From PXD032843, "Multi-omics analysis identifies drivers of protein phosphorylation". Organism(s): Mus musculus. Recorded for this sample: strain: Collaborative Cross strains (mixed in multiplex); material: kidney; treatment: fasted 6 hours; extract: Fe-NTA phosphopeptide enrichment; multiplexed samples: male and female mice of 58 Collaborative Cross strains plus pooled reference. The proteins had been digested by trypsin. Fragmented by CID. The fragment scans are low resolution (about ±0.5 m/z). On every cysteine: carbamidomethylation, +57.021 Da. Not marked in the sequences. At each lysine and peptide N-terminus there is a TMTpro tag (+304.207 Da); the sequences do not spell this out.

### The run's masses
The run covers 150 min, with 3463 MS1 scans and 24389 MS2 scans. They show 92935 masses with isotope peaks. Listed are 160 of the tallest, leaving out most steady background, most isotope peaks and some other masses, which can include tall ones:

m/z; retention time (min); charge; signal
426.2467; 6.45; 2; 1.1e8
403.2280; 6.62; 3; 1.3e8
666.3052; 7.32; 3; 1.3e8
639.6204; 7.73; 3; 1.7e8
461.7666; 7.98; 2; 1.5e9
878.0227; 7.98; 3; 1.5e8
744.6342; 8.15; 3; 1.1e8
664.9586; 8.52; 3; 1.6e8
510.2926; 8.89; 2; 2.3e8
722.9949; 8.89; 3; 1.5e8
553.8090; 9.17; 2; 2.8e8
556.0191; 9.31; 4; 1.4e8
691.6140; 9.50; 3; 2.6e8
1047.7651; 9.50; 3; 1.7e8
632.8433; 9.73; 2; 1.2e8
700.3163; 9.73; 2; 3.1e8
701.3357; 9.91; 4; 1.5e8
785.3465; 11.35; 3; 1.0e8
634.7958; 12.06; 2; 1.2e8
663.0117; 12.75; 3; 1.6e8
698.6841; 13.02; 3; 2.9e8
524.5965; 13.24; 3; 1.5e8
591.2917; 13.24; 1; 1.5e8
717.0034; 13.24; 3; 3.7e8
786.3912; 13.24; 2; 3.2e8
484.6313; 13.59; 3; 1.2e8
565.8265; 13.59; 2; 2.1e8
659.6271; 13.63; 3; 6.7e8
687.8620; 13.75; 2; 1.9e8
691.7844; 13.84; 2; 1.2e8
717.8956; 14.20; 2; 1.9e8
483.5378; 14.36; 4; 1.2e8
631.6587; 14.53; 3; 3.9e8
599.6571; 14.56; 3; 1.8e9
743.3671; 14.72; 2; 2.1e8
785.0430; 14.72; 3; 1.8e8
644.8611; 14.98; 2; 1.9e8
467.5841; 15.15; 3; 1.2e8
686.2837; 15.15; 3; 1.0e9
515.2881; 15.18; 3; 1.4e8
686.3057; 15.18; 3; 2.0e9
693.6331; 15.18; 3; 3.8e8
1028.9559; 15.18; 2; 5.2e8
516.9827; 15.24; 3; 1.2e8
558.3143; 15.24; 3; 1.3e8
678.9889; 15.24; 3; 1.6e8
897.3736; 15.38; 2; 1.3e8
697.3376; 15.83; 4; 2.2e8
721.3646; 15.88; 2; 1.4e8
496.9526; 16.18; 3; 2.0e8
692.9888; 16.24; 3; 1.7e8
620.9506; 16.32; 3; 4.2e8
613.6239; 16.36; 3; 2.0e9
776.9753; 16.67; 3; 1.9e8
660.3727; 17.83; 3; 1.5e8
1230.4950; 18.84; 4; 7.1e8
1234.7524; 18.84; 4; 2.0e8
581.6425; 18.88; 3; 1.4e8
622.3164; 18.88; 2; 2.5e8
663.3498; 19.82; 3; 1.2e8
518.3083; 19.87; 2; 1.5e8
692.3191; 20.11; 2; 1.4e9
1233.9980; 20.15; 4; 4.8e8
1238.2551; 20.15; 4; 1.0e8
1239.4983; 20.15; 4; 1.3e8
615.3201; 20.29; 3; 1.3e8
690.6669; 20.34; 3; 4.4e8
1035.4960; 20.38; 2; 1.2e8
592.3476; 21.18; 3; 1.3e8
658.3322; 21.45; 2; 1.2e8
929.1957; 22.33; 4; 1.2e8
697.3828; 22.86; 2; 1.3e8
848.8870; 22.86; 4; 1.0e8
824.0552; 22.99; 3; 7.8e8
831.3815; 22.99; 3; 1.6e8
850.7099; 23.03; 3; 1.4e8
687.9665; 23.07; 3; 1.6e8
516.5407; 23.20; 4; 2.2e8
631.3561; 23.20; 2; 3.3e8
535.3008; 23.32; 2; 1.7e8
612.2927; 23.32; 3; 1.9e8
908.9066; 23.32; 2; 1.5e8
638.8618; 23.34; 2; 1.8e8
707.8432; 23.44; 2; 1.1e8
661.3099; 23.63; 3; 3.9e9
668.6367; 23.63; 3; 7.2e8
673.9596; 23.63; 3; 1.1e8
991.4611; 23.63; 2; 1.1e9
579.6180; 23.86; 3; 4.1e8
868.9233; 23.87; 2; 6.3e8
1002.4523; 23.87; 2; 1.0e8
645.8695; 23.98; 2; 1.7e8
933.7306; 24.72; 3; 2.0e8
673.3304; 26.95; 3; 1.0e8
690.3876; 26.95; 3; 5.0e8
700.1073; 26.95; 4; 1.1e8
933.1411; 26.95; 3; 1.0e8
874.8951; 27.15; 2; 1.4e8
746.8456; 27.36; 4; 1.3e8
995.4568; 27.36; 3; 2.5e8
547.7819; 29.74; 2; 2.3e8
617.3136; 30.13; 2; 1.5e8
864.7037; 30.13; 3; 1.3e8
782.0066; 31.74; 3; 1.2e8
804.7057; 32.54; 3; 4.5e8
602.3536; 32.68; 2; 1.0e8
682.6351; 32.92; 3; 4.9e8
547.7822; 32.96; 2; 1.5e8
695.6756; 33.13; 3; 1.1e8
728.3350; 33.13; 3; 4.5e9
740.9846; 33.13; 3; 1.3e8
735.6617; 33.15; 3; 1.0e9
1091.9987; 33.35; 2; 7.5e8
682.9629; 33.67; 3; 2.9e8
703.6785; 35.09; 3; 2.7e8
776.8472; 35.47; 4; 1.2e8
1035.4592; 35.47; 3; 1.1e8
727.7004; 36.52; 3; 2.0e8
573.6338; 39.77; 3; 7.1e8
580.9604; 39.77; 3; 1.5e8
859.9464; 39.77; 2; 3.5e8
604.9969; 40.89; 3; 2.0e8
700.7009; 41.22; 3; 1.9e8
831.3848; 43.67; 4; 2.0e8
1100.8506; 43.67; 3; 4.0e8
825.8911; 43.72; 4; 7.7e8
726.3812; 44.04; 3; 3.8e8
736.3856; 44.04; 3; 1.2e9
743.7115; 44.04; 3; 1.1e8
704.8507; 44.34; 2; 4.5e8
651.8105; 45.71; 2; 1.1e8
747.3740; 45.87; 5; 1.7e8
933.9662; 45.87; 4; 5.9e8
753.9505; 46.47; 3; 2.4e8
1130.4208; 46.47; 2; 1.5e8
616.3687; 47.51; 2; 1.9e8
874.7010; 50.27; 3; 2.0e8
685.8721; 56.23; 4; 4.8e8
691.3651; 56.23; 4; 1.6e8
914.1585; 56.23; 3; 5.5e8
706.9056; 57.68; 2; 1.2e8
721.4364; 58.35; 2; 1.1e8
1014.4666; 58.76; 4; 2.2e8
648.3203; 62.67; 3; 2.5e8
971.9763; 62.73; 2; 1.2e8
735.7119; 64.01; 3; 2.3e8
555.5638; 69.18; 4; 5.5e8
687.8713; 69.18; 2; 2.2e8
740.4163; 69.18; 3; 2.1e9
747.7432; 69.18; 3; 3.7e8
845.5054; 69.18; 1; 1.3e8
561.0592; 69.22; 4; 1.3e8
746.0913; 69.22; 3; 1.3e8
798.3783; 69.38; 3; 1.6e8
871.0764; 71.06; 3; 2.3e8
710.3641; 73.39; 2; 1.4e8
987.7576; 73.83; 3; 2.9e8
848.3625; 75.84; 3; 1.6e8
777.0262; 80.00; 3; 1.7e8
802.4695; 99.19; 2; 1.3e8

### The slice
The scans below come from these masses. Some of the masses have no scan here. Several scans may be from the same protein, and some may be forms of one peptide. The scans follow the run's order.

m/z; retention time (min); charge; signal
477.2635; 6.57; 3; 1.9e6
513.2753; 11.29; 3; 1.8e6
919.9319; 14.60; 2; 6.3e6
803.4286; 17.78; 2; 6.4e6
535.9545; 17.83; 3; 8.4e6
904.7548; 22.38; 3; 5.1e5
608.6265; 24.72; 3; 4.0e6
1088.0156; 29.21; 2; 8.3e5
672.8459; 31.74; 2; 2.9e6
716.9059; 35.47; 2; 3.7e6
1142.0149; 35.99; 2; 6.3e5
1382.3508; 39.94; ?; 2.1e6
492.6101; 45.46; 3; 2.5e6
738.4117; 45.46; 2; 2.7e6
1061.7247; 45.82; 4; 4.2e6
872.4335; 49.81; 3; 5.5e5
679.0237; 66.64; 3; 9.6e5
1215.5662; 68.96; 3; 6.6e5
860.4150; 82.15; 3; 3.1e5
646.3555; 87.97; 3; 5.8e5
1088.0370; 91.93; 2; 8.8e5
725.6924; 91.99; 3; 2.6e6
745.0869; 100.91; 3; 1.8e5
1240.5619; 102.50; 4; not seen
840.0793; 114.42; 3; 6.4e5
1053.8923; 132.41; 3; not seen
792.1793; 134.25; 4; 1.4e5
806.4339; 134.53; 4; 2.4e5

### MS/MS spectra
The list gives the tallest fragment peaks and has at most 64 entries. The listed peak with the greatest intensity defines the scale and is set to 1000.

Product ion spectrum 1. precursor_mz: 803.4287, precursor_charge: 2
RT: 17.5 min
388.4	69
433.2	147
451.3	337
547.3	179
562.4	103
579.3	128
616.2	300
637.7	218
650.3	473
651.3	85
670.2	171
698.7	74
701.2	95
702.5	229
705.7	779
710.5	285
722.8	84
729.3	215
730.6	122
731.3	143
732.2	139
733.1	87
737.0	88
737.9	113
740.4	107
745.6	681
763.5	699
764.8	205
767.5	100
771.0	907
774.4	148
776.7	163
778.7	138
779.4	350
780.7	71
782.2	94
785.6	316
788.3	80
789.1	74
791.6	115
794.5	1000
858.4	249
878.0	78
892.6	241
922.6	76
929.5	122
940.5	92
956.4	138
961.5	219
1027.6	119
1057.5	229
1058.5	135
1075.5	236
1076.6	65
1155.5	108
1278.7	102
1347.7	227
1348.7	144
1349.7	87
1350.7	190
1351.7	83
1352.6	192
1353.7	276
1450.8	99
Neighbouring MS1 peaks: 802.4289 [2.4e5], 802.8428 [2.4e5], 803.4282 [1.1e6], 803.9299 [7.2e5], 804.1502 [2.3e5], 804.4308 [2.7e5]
Best hit: QNS[Phospho]LEAQK
P(correct): 0.99
Alternative assignments: nothing close
Source protein: Extracellular calcium-sensing receptor (Casr, Q9QY96)
Annotated peaks:
  451.3 y1 +K
  579.3 y2 +Q
  650.3 y3 +A
  779.4 y4 +E
  892.6 y5 +L
  433.2 b1 +Q
  547.3 b2 +N
  956.4 b5 +S[Phospho]LE
  1027.6 b6 +A
  1155.5 b7 +Q
  562.4 y2-17
  961.5 y6-98
  1075.5 y7-98
  616.2 b3-98
  729.3 b4-98
  858.4 b5-98
  929.5 b6-98
  1057.5 b7-98
  794.5 prec-18^2
  651.3 y3 M+1
  1058.5 b7-98 M+1
  1076.6 y7-98 M+1

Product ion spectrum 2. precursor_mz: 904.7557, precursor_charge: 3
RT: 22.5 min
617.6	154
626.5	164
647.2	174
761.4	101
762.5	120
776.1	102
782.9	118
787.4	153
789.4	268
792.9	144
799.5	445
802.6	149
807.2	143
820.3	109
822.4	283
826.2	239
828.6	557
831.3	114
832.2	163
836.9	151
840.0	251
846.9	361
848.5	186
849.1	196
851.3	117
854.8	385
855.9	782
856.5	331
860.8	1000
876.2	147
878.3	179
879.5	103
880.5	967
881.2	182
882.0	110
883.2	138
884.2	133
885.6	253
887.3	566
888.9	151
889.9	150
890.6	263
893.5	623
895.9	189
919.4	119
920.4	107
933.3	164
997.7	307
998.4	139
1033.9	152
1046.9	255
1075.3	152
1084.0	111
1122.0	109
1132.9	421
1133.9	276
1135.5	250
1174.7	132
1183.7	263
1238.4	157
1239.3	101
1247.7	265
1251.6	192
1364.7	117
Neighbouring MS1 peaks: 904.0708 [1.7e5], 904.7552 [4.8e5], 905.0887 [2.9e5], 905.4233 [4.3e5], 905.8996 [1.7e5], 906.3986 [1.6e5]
Best hit: NEVNGTSEDIKS[Phospho]EGDTQSN
P(correct): 0.70
Alternative assignments: NEVNGTS[Phospho]EDIKSEGDTQSN (prob. 0.15); NEVNGTSEDIKSEGDTQS[Phospho]N (prob. 0.05)
Too few site-determining ions to place the modification firmly.
Source protein: Luc7-like protein 3 (Luc7l3, Q5SUF2)
Annotated peaks under the best match:
  789.4 y11^2
  761.4 b4
  919.4 b6 +GT
  1135.5 b8 +SE
  1046.9 b13^2
  1075.3 b14^2 +G
  1132.9 b15^2 +D
  1251.6 y9-98
  1364.7 y10-98
  933.3 b12-98^2
  997.7 b13-98^2

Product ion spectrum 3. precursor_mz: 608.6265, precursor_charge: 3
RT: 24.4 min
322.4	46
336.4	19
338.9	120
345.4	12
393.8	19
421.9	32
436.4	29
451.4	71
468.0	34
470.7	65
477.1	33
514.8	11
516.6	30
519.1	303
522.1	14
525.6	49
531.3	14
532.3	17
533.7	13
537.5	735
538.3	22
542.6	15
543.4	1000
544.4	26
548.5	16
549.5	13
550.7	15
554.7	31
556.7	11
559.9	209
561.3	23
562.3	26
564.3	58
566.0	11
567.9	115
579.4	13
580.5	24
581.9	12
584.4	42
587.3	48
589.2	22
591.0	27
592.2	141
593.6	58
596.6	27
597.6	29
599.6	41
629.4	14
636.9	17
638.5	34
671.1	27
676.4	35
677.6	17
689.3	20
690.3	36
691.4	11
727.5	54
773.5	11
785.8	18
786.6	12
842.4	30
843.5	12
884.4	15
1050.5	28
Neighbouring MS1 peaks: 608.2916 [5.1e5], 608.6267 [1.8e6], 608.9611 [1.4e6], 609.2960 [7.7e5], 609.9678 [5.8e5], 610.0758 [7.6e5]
Best hit: MSS[Phospho]PPPS[Phospho]PQK
P(correct): 0.70
Alternative assignments: MS[Phospho]SPPPS[Phospho]PQK (prob. 0.25)
Too few site-determining ions to place the modification firmly.
Source protein: Fibronectin type-III domain-containing protein 3A (Fndc3a, Q8BX90)
Annotated peaks under the best match:
  451.4 y1 +K
  676.4 y3 +PQ
  338.9 y3^2
  519.1 y6^2 +PPS[Phospho]
  567.9 y7^2 +P
  436.4 b1 +M
  690.3 b3 +SS[Phospho]
  562.3 y2-17
  842.4 y5-98
  592.2 b3-98
  689.3 b4-98
  1050.5 b7-98
  638.5 b9-98^2
  691.4 b3 M+1

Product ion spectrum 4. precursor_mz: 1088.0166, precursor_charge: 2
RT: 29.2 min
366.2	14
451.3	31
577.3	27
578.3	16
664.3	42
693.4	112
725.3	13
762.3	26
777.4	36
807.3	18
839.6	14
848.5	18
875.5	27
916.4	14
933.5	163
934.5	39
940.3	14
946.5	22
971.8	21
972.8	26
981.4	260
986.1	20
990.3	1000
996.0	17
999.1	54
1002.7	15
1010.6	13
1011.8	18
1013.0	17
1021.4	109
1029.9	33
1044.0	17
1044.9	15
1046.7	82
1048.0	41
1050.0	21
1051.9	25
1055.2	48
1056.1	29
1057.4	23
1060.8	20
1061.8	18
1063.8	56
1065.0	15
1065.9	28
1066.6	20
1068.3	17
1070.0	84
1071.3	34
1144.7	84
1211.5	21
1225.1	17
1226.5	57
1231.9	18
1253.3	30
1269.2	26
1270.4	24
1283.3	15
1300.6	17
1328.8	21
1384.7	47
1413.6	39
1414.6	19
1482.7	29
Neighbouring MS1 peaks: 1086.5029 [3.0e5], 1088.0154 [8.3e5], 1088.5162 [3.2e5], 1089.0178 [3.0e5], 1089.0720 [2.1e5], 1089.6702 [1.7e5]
Best hit: SSVDNGS[Phospho]PTALSGS[Phospho]K
P(correct): 0.70
Alternative assignments: SSVDNGS[Phospho]PTALS[Phospho]GSK (prob. 0.25)
Too few site-determining ions to place the modification firmly.
Source protein: Rho GTPase-activating protein 24 (Arhgap24, Q8C4V1)
Annotated peaks under the best match:
  762.3 y4
  875.5 y5 +L
  946.5 y6 +A
  1144.7 y8 +PT
  693.4 b4
  1300.6 b10
  1413.6 b11 +L
  577.3 y3-98
  664.3 y4-98
  777.4 y5-98
  848.5 y6-98
  1046.7 y8-98
  1384.7 y11-98
  933.5 b7-98
  1211.5 b9-18
  934.5 b7-98 M+1
  1414.6 b11 M+1

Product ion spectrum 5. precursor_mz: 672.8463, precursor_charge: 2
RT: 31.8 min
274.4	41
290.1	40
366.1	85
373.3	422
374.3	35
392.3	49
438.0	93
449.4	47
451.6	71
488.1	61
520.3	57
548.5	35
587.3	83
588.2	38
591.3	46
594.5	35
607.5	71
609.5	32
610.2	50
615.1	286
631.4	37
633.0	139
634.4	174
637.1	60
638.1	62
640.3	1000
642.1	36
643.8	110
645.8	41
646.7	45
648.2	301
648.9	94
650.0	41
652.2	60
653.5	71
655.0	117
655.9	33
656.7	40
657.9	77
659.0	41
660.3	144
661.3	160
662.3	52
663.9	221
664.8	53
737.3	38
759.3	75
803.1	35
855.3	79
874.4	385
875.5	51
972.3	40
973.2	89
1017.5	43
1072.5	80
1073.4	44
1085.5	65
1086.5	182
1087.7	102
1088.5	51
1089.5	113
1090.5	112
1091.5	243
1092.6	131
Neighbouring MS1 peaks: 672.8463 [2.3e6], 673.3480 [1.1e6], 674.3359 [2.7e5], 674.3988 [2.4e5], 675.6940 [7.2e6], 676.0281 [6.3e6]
Best hit: SGAAS[Phospho]VDVVR
P(correct): 0.99
Alternative assignments: nothing close
Source protein: Cytosolic 10-formyltetrahydrofolate dehydrogenase (Aldh1l1, Q8R0Y6)
Annotated peaks:
  373.3 y3 +VVR
  488.1 y4 +D
  587.3 y5 +V
  392.3 b1 +S
  449.4 b2 +G
  520.3 b3 +A
  591.3 b4 +A
  972.3 b7 +S[Phospho]VD
  737.3 y6-17
  855.3 y9-98
  660.3 b5-98
  759.3 b6-98
  874.4 b7-98
  1072.5 b9-98
  663.9 prec-18^2
  374.3 y3 M+1
  588.2 y5 M+1
  875.5 b7-98 M+1
  1073.4 b9-98 M+1

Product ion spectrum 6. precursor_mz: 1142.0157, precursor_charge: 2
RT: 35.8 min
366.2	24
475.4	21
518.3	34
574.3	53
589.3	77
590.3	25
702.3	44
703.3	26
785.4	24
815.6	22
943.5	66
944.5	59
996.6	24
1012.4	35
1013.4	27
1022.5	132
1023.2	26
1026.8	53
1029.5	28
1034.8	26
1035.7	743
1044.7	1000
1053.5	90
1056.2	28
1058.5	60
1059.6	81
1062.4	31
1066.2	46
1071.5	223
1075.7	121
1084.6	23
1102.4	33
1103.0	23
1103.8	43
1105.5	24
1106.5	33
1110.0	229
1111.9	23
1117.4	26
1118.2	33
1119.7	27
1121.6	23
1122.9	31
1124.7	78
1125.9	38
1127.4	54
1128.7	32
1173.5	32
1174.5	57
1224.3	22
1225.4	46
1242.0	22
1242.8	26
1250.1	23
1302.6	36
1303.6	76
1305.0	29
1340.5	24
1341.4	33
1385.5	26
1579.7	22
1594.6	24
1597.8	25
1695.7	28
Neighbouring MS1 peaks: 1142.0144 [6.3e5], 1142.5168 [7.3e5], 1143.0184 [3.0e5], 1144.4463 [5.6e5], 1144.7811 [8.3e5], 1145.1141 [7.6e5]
Best hit: TS[Phospho]VQT[Phospho]EDDQLIAGQSAR
P(correct): 0.75
Alternative assignments: T[Phospho]SVQT[Phospho]EDDQLIAGQSAR (prob. 0.15)
Too few site-determining ions to place the modification firmly.
Source protein: Catenin alpha-1 (Ctnna1, P26231) (or a close relative)
Annotated peaks under the best match:
  518.3 y5
  589.3 y6 +A
  943.5 y9 +QLI
  1058.5 y10 +D
  1173.5 y11 +D
  1302.6 y12 +E
  1225.4 b7
  1340.5 b8 +D
  1594.6 y14-17
  475.4 b2-98
  574.3 b3-98
  1012.4 b6-98
  1127.4 b7-98
  590.3 y6 M+1
  1013.4 b6-98 M+1

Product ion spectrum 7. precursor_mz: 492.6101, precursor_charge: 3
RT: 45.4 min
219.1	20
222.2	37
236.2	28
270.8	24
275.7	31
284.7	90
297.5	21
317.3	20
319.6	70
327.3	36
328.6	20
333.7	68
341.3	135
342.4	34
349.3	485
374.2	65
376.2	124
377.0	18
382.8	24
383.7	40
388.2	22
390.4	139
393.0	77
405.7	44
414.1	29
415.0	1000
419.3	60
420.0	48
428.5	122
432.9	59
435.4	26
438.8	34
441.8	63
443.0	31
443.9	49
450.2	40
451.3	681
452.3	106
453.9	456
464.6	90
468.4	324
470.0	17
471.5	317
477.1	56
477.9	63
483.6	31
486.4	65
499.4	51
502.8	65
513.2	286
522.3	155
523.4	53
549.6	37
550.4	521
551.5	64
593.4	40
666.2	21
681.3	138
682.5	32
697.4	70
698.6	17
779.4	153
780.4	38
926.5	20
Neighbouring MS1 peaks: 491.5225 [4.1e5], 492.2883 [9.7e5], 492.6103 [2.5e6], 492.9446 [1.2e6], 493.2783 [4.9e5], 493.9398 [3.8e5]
Best hit: S[Phospho]PPLM[Oxidation]VK
P(correct): 0.99
Alternative assignments: nothing close
Source protein: Rho GTPase-activating protein 24 (Arhgap24, Q8C4V1)
Annotated peaks:
  451.3 y1 +K
  550.4 y2 +V
  697.4 y3 +M[Oxidation]
  349.3 y3^2
  405.7 y4^2 +L
  502.8 y6^2 +PP
  666.2 b3 +S[Phospho]PP
  779.4 b4 +L
  390.4 b4^2
  926.5 b5 +M[Oxidation]
  513.2 b6^2 +V
  284.7 b3-98^2
  681.3 b4-98
  341.3 b4-98^2
  415.0 b5-98^2
  464.6 b6-98^2
  452.3 y1 M+1
  551.5 y2 M+1
  682.5 b4-98 M+1
  698.6 y3 M+1
  780.4 b4 M+1

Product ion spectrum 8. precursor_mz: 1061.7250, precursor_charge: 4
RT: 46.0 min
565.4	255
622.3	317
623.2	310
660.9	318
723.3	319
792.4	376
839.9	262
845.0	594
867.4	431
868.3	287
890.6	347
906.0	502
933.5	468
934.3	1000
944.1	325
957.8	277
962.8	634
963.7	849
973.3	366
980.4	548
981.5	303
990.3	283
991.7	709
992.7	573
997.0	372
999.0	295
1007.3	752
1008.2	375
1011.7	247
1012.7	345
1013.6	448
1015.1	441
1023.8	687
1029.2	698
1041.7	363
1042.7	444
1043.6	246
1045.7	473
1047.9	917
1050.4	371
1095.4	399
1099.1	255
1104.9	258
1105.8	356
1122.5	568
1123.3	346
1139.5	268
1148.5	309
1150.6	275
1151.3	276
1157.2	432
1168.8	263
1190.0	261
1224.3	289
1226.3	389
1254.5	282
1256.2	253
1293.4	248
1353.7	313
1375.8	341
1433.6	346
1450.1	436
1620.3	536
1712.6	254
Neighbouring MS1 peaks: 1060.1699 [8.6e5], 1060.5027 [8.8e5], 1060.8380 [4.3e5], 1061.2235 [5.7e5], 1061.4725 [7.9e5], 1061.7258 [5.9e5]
Best hit: GGTMTDLDEQDDESMETTGKDEDENS[Phospho]TGNK selected as M+2
P(correct): 0.80
Alternative assignments: GGTMTDLDEQ[Deamidated]DDESMETTGKDEDENS[Phospho]TGNK selected as M+1 (prob. 0.05); GGTMTDLDEQDDESMETTGKDEDENST[Phospho]GNK selected as M+2 (prob. 0.05)
Source protein: SWI/SNF complex subunit SMARCC2 (Smarcc2, Q6PDG5)
Annotated peaks under the best match:
  565.4 y2 +NK
  622.3 y3 +G
  723.3 y4 +T
  890.6 y5 +S[Phospho]
  1157.2 y15^2
  867.4 b6
  980.4 b7 +L
  1095.4 b8 +D
  1224.3 b9 +E
  1375.8 b20^2
  1433.6 b21^2 +D
  792.4 y5-98
  1150.6 y8-98 or b19-18^2
  868.3 b6 M+1
  981.5 b7 M+1

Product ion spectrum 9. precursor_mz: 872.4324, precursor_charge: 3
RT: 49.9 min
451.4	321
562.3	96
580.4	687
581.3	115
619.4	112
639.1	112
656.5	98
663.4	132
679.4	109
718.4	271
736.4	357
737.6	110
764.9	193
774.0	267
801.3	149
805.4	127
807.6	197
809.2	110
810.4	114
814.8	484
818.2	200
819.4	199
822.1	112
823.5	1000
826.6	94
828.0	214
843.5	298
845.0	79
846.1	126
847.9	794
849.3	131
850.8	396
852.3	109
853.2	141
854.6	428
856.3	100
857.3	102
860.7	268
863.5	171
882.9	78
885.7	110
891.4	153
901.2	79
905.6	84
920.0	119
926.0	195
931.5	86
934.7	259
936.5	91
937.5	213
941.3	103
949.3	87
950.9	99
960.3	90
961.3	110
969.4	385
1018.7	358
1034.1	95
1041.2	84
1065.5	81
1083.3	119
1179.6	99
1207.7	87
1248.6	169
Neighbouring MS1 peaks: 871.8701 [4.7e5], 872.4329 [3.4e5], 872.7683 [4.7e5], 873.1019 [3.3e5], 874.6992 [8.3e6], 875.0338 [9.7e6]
Best hit: GSGIVTNGSFSSS[Phospho]NAEGVEK
P(correct): 0.25
Alternative assignments: GSGIVTNGSFSS[Phospho]SNAEGVEK (prob. 0.25); GSGIVTNGS[Phospho]FSSSNAEGVEK (prob. 0.20); GSGIVTNGSFS[Phospho]SSNAEGVEK (prob. 0.10)
Too few site-determining ions to place the modification firmly.
Source protein: Rho GTPase-activating protein 24 (Arhgap24, Q8C4V1)
Annotated peaks under the best match:
  451.4 y1 +K
  580.4 y2 +E
  679.4 y3 +V
  736.4 y4 +G
  936.5 y6 +AE
  619.4 b4
  718.4 b5 +V
  656.5 b11^2
  1018.7 b18^2
  562.3 y2-18
  891.4 b16-98^2
  920.0 b17-98^2
  1034.1 b19-98^2
  581.3 y2 M+1

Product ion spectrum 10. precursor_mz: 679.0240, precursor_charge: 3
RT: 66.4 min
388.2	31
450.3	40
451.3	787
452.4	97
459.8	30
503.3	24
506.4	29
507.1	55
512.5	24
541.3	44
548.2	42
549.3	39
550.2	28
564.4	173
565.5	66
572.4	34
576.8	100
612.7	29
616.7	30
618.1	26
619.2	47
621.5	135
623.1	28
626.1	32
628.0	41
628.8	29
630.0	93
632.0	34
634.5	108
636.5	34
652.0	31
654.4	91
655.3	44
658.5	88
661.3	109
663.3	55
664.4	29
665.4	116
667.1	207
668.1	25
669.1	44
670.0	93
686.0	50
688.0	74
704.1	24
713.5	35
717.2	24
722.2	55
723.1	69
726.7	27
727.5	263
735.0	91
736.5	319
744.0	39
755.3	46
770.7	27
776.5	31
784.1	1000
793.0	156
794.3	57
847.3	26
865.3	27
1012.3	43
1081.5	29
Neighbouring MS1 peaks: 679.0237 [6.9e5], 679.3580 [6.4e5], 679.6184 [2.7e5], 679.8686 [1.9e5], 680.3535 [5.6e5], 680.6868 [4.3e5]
Best hit: DQSS[Phospho]PLSAAETLK
P(correct): 0.75
Alternative assignments: DQSSPLS[Phospho]AAETLK (prob. 0.15); DQS[Phospho]SPLSAAETLK (prob. 0.05)
Too few site-determining ions to place the modification firmly.
Source protein: Iroquois-class homeodomain protein IRX-1 (Irx1, P81068)
Annotated peaks under the best match:
  451.3 y1 +K
  564.4 y2 +L
  665.4 y3 +T
  794.3 y4 +E
  548.2 b2 +DQ
  1012.3 b6
  621.5 b9^2 +SAA
  736.5 b11^2 +ET
  793.0 b12^2 +L
  776.5 y4-18
  576.8 b8-18^2
  727.5 b11-18^2
  784.1 b12-18^2
  452.4 y1 M+1
  565.5 y2 M+1

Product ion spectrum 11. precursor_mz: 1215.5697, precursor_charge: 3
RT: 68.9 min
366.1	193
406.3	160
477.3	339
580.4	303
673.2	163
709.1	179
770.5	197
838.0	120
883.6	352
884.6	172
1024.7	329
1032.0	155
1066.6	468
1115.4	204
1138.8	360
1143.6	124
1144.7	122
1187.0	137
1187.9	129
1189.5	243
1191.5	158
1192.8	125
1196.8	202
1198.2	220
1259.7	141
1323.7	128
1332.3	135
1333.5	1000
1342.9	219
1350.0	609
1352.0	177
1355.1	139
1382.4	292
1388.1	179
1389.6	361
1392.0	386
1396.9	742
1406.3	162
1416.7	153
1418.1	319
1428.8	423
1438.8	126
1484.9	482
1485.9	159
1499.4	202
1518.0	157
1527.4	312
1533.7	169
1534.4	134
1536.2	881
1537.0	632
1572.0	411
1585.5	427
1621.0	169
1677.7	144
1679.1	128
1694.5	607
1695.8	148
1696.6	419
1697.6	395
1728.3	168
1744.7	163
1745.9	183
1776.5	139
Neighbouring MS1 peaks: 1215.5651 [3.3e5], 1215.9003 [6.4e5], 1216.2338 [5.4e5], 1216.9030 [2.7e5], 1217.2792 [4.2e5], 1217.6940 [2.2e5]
Best hit: TAPPVLPTGYDSEEEEESRPMS[Phospho]YDEK
P(correct): 0.40
Alternative assignments: TAPPVLPTGYDS[Phospho]EEEEESRPMSYDEK (prob. 0.30); TAPPVLPTGYDSEEEEES[Phospho]RPMSYDEK (prob. 0.15)
Too few site-determining ions to place the modification firmly.
Source protein: Bromodomain-containing protein 2 (Brd2, Q7JJ13)
Annotated peaks under the best match:
  580.4 y2 +EK
  1115.4 y15^2
  1333.5 y19^2
  1536.2 y23^2
  1024.7 y23^3
  406.3 b1 +T
  477.3 b2 +A
  770.5 b5 +PPV
  883.6 b6 +L
  1138.8 b9 +PTG
  1416.7 b11 +YD
  1196.8 b19^2
  884.6 b6 M+1

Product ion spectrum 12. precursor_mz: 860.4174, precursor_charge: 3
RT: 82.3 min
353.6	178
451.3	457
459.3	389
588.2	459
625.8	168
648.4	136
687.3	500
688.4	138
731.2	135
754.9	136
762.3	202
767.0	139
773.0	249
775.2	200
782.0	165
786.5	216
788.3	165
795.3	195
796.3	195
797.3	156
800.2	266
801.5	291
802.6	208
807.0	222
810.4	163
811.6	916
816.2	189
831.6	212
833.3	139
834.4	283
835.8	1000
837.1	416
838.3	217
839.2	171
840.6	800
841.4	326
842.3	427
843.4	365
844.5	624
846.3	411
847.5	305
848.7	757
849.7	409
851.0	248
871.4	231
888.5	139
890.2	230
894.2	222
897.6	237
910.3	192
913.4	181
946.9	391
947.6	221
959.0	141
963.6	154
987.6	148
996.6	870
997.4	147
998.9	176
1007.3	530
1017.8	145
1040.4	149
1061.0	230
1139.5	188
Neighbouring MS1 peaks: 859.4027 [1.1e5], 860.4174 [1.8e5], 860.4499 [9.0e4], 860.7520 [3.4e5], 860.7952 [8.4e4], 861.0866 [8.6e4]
Best hit: S[Phospho]CVYISSSPDEVALVEGVQR
P(correct): 0.70
Alternative assignments: SCVYISSS[Phospho]PDEVALVEGVQR (prob. 0.10)
Too few site-determining ions to place the modification firmly.
Source protein: Phospholipid-transporting ATPase IH (Atp11a, P98197), if the peptide is right
Annotated peaks under the best match:
  459.3 y4
  588.2 y5 +E
  687.3 y6 +V
  871.4 y8 +AL
  731.2 b3 +S[Phospho]CV
  894.2 b4 +Y
  1007.3 b5 +I
  946.9 b14^2
  996.6 b15^2 +V
  1061.0 b16^2 +E
  987.6 b15-18^2
  1040.4 b17-98^2
  796.3 b4-98 or b11-18^2
  688.4 y6 M+1

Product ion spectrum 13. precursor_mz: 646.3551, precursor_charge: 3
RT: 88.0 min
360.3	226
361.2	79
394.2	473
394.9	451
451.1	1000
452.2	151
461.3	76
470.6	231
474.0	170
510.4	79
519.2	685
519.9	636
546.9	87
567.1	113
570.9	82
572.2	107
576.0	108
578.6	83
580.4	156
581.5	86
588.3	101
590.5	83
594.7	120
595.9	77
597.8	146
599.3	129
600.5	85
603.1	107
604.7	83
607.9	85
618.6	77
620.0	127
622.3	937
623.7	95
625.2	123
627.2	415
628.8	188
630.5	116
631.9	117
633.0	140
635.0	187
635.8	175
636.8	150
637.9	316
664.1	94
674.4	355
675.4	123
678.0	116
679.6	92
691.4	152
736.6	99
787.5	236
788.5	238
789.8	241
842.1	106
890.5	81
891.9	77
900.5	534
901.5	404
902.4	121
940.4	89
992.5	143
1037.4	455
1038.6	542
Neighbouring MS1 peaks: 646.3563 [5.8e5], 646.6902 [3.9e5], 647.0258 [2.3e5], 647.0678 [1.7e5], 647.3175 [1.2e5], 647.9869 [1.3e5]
Best hit: GVVNILPGSGS[Phospho]LVGQR
P(correct): 0.70
Alternative assignments: GVVNILPGS[Phospho]GSLVGQR (prob. 0.25)
Too few site-determining ions to place the modification firmly.
Source protein: Cytosolic 10-formyltetrahydrofolate dehydrogenase (Aldh1l1, Q8R0Y6)
Annotated peaks under the best match:
  360.3 y3 +GQR
  572.2 y5 +LV
  940.4 y9
  1037.4 y10 +P
  519.2 y10^2
  576.0 y11^2 +L
  788.5 y15^2
  461.3 b2 +GV
  674.4 b4 +VN
  787.5 b5 +I
  900.5 b6 +L
  510.4 y10-18^2
  361.2 y3 M+1
  675.4 b4 M+1

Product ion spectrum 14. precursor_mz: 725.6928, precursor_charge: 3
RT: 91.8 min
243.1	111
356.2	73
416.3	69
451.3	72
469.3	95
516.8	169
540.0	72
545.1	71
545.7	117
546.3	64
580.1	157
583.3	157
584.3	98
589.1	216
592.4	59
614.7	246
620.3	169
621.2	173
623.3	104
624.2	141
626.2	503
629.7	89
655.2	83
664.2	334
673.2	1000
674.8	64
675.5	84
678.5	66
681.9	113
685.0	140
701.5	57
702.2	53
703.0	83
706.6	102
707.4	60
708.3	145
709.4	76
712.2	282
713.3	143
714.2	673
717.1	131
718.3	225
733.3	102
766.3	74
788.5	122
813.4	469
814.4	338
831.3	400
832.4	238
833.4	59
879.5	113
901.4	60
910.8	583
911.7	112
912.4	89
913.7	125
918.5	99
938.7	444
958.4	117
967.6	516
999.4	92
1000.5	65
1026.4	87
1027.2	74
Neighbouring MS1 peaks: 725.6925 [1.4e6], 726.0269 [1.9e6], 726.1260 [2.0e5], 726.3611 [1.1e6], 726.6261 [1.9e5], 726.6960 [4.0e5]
Best hit: S[Phospho]FVISGGGSSVTENILHS
P(correct): 0.99
Alternative assignments: nothing close
Source protein: Extracellular calcium-sensing receptor (Casr, Q9QY96)
Annotated peaks:
  243.1 y2 +HS
  356.2 y3 +L
  469.3 y4 +I
  583.3 y5 +N
  813.4 y7 +TE
  912.4 y8 +V
  999.4 y9 +S
  629.7 y13^2
  718.3 b3 +S[Phospho]FV
  831.3 b4 +I
  918.5 b5 +S
  589.1 b9^2
  681.9 b11^2 +SV
  910.8 b15^2
  451.3 y4-18
  540.0 b9-98^2
  623.3 b10-18^2
  620.3 b3-98 or y13-18^2
  832.4 b4 M+1
  1000.5 y9 M+1

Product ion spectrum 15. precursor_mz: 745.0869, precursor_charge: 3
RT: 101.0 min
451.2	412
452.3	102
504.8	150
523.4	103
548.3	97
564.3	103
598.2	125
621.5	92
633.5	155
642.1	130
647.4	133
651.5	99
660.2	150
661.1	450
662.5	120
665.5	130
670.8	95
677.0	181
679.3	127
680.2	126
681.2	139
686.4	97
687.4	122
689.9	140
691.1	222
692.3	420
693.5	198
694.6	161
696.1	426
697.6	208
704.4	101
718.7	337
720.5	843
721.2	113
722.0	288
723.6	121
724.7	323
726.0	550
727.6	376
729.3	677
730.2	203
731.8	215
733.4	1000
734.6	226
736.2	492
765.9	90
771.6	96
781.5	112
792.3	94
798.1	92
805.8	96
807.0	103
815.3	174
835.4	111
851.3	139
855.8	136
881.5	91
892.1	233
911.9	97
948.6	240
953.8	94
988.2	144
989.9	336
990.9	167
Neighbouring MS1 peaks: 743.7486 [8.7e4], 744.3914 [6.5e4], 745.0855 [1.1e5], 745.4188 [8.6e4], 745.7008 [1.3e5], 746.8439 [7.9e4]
Best hit: unassigned

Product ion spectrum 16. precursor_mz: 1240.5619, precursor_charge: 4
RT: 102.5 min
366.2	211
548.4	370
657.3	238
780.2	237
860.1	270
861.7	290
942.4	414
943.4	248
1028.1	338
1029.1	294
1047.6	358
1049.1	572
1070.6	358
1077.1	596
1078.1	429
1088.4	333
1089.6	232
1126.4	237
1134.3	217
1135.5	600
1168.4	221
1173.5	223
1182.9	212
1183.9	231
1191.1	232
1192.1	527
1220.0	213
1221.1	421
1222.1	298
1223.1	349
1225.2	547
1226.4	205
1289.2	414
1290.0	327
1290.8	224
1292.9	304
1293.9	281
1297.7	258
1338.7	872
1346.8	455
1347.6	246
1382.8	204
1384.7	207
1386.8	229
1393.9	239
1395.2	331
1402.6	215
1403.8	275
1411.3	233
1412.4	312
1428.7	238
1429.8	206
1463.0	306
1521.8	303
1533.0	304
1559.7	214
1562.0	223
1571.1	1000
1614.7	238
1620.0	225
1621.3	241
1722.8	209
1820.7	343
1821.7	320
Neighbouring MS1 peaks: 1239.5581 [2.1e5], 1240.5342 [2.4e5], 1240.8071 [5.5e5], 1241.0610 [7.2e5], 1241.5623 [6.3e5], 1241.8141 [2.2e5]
Best hit: SSTTTCPEQDFYVGNFEDPVLDGPPQDDLS[Phospho]HPGDYENK
P(correct): 0.90
Alternative assignments: nothing close
Source protein: Rho GTPase-activating protein 24 (Arhgap24, Q8C4V1)
Annotated peaks:
  1126.4 y7
  1077.1 y16^2
  1191.1 y18^2 +LD
  1289.2 y20^2 +PV
  860.1 y20^3
  1411.3 y22^2 +ED
  1620.0 y26^2
  1183.9 y28^3 +FY
  942.4 b6
  1168.4 b8 +PE
  1820.7 b13
  1297.7 y21-98^2
  1395.2 b22-18^2
  1028.1 y16-98^2 or y24^3
  1047.6 y25^3 or y26-98^3
  1346.8 y21^2 or b21^2
  943.4 b6 M+1
  1821.7 b13 M+1

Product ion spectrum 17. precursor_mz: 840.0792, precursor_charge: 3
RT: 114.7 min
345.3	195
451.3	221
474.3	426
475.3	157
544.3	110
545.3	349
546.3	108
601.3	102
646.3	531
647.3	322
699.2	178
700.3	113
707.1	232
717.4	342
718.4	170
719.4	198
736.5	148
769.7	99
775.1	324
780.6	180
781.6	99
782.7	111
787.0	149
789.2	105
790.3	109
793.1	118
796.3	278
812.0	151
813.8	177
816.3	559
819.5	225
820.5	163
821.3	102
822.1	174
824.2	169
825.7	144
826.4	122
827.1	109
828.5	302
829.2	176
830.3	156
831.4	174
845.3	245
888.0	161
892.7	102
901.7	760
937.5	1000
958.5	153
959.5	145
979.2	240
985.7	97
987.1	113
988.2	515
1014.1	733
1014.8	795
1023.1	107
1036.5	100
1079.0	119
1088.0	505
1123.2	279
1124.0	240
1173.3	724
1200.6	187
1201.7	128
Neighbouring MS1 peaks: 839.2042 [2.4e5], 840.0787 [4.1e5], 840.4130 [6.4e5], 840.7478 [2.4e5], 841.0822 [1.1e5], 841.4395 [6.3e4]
Best hit: GSAS[Phospho]SALELTEEELATAEAVR
P(correct): 0.50
Alternative assignments: GS[Phospho]ASSALELTEEELATAEAVR (prob. 0.30); GSASS[Phospho]ALELTEEELATAEAVR (prob. 0.15)
Too few site-determining ions to place the modification firmly.
Source protein: Cytosolic 10-formyltetrahydrofolate dehydrogenase (Aldh1l1, Q8R0Y6)
Annotated peaks under the best match:
  345.3 y3 +AVR
  474.3 y4 +E
  545.3 y5 +A
  646.3 y6 +T
  717.4 y7 +A
  959.5 y9 +EL
  845.3 b6
  958.5 b7 +L
  1200.6 b9 +EL
  780.6 b12^2 +TEE
  901.7 b14^2 +EL
  1023.1 b17^2 +ATA
  1088.0 b18^2 +E
  1123.2 b19^2 +A
  888.0 b15-98^2
  1014.1 b17-18^2
  475.3 y4 M+1
  546.3 y5 M+1
  718.4 y7 M+1
  1201.7 b9 M+1

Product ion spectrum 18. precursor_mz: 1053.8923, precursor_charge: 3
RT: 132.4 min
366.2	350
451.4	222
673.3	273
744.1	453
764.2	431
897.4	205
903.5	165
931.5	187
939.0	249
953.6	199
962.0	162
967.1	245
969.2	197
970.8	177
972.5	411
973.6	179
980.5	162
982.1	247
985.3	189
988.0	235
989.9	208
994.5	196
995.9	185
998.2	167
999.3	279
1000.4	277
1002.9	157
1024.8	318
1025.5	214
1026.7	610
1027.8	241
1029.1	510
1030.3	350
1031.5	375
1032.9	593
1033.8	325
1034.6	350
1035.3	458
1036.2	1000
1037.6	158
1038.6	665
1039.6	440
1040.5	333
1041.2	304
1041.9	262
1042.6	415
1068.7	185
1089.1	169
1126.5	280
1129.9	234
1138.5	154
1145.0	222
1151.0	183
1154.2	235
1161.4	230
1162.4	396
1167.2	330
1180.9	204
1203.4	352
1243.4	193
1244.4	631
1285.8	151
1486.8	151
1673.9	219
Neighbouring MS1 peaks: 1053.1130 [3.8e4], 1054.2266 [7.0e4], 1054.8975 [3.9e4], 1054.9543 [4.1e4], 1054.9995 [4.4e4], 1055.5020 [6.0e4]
Best hit: LAADPSVVNLGQGFPDIS[Phospho]PPSYVK
P(correct): 0.90
Alternative assignments: nothing close
Source protein: Kynurenine--oxoglutarate transaminase 3 (Kyat3, Q71RI9)
Annotated peaks:
  451.4 y1 +K
  897.4 y5
  994.5 y6 +P
  1161.4 y7 +S[Phospho]
  1486.8 y10 +PDI
  744.1 y10^2
  1151.0 y18^2
  1243.4 y20^2 +PS
  764.2 b13^2
  1673.9 b14 +F
  1180.9 b20^2
  1034.6 b18-98^2

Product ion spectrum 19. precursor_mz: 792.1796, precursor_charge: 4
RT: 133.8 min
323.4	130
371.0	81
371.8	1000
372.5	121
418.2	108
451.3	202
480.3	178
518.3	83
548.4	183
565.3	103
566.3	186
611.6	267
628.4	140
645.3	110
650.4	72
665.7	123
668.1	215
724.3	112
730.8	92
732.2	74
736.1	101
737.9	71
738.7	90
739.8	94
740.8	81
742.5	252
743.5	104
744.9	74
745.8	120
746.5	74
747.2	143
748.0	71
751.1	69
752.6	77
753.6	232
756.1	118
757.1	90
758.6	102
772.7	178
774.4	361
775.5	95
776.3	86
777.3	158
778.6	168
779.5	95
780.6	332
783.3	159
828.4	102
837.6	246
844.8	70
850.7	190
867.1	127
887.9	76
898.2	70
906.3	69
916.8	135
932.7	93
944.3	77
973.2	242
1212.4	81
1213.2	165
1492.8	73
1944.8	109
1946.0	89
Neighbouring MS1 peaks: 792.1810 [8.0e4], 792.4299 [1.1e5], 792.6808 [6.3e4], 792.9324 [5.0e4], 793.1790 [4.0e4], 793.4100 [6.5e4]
Best hit: IPLPTGDTS[Phospho]PEPELLPGDPLPPPK
P(correct): 0.70
Alternative assignments: IPLPTGDT[Phospho]SPEPELLPGDPLPPPK (prob. 0.10); IPLPT[Phospho]GDTSPEPELLPGDPLPPPK (prob. 0.10)
Too few site-determining ions to place the modification firmly.
Source protein: Eukaryotic translation initiation factor 3 subunit G (Eif3g, Q9Z1D1)
Annotated peaks under the best match:
  451.3 y1 +K
  548.4 y2 +P
  645.3 y3 +P
  323.4 y3^2
  742.5 y4 +P
  371.8 y4^2
  611.6 y9^2
  668.1 y10^2 +L
  418.2 b1 +I
  628.4 b3 +PL
  1492.8 b11
  916.8 b14^2 +PEL
  1944.8 b15 +L
  973.2 b15^2
  746.5 b12-98^2
  837.6 y13^2 or y5-18
  743.5 y4 M+1
  1946.0 b15 M+1

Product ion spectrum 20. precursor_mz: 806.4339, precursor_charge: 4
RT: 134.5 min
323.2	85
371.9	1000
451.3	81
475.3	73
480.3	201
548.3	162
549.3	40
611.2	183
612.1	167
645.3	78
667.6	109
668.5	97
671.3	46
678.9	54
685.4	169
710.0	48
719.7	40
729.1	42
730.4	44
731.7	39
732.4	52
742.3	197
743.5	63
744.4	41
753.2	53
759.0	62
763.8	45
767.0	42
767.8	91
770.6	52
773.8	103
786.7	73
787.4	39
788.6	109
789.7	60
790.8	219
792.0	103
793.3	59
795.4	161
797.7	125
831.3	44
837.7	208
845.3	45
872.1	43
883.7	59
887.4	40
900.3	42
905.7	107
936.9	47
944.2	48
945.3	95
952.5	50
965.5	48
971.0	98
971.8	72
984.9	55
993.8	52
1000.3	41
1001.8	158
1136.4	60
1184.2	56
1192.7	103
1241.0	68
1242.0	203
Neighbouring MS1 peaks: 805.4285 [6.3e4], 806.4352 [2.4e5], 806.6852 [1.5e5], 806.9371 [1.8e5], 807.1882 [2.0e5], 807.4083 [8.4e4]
Best hit: GIPLPTGDTS[Phospho]PEPELLPGDPLPPPK
P(correct): 0.85
Alternative assignments: GIPLPTGDT[Phospho]SPEPELLPGDPLPPPK (prob. 0.10)
Too few site-determining ions to place the modification firmly.
Source protein: Eukaryotic translation initiation factor 3 subunit G (Eif3g, Q9Z1D1)
Annotated peaks under the best match:
  451.3 y1 +K
  548.3 y2 +P
  645.3 y3 +P
  323.2 y3^2
  742.3 y4 +P
  371.9 y4^2
  611.2 y9^2
  837.7 y13^2
  475.3 b2 +GI
  685.4 b4 +PL
  945.3 b15^2
  1001.8 b16^2 +L
  549.3 y2 M+1
  743.5 y4 M+1

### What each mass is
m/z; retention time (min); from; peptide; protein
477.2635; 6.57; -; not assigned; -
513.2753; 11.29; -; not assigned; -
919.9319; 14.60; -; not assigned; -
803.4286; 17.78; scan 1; QNS[Phospho]LEAQK; Casr
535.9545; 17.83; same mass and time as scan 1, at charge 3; QNS[Phospho]LEAQK; Casr
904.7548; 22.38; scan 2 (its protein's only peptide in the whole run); NEVNGTSEDIKS[Phospho]EGDTQSN (site uncertain); Luc7l3 (rests on one peptide)
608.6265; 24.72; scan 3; MSS[Phospho]PPPS[Phospho]PQK (site uncertain); Fndc3a
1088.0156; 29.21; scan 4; SSVDNGS[Phospho]PTALSGS[Phospho]K (site uncertain); Arhgap24
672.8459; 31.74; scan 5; SGAAS[Phospho]VDVVR; Aldh1l1
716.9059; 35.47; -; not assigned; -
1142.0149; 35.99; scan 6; TS[Phospho]VQT[Phospho]EDDQLIAGQSAR (site uncertain); Ctnna1 (or a close relative)
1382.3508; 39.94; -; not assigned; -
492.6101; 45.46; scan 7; S[Phospho]PPLM[Oxidation]VK; Arhgap24
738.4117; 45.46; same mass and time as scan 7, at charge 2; S[Phospho]PPLM[Oxidation]VK; Arhgap24
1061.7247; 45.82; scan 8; GGTMTDLDEQDDESMETTGKDEDENS[Phospho]TGNK selected as M+2 (modification uncertain); Smarcc2
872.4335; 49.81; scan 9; GSGIVTNGSFSSS[Phospho]NAEGVEK (site uncertain); Arhgap24
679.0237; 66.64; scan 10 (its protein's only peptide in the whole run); DQSS[Phospho]PLSAAETLK (site uncertain); Irx1 (rests on one peptide)
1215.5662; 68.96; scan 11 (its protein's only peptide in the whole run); TAPPVLPTGYDSEEEEESRPMS[Phospho]YDEK (site uncertain); Brd2 (rests on one peptide)
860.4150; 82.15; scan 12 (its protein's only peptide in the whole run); S[Phospho]CVYISSSPDEVALVEGVQR (uncertain); Atp11a, if the peptide is right (rests on one peptide)
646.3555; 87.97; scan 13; GVVNILPGSGS[Phospho]LVGQR (site uncertain); Aldh1l1
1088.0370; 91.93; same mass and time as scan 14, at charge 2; S[Phospho]FVISGGGSSVTENILHS; Casr
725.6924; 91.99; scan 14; S[Phospho]FVISGGGSSVTENILHS; Casr
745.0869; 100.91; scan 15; not assigned; -
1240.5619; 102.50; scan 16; SSTTTCPEQDFYVGNFEDPVLDGPPQDDLS[Phospho]HPGDYENK; Arhgap24
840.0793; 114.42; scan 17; GSAS[Phospho]SALELTEEELATAEAVR (site uncertain); Aldh1l1
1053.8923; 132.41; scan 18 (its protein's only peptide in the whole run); LAADPSVVNLGQGFPDIS[Phospho]PPSYVK; Kyat3 (rests on one peptide)
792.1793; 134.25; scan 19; IPLPTGDTS[Phospho]PEPELLPGDPLPPPK (site uncertain); Eif3g
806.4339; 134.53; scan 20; GIPLPTGDTS[Phospho]PEPELLPGDPLPPPK (site uncertain); Eif3g

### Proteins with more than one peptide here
- Scans 1 and 14: 2 peptides of Extracellular calcium-sensing receptor (Casr, Q9QY96). These scans cover residues 996-1003 and 1062-1079 of its 1079 residues.
- Scans 4, 7, 9 and 16: 4 peptides of Rho GTPase-activating protein 24 (Arhgap24, Q8C4V1). These scans cover residues 384-398, 414-420, 428-447 and 572-609 of its 747 residues.
- Scans 5, 13 and 17: 3 peptides of Cytosolic 10-formyltetrahydrofolate dehydrogenase (Aldh1l1, Q8R0Y6). These scans cover residues 308-328, 350-359 and 621-636 of its 902 residues.
- Scans 19 and 20: 2 peptides of Eukaryotic translation initiation factor 3 subunit G (Eif3g, Q9Z1D1). These scans cover residues 33-57 of its 320 residues.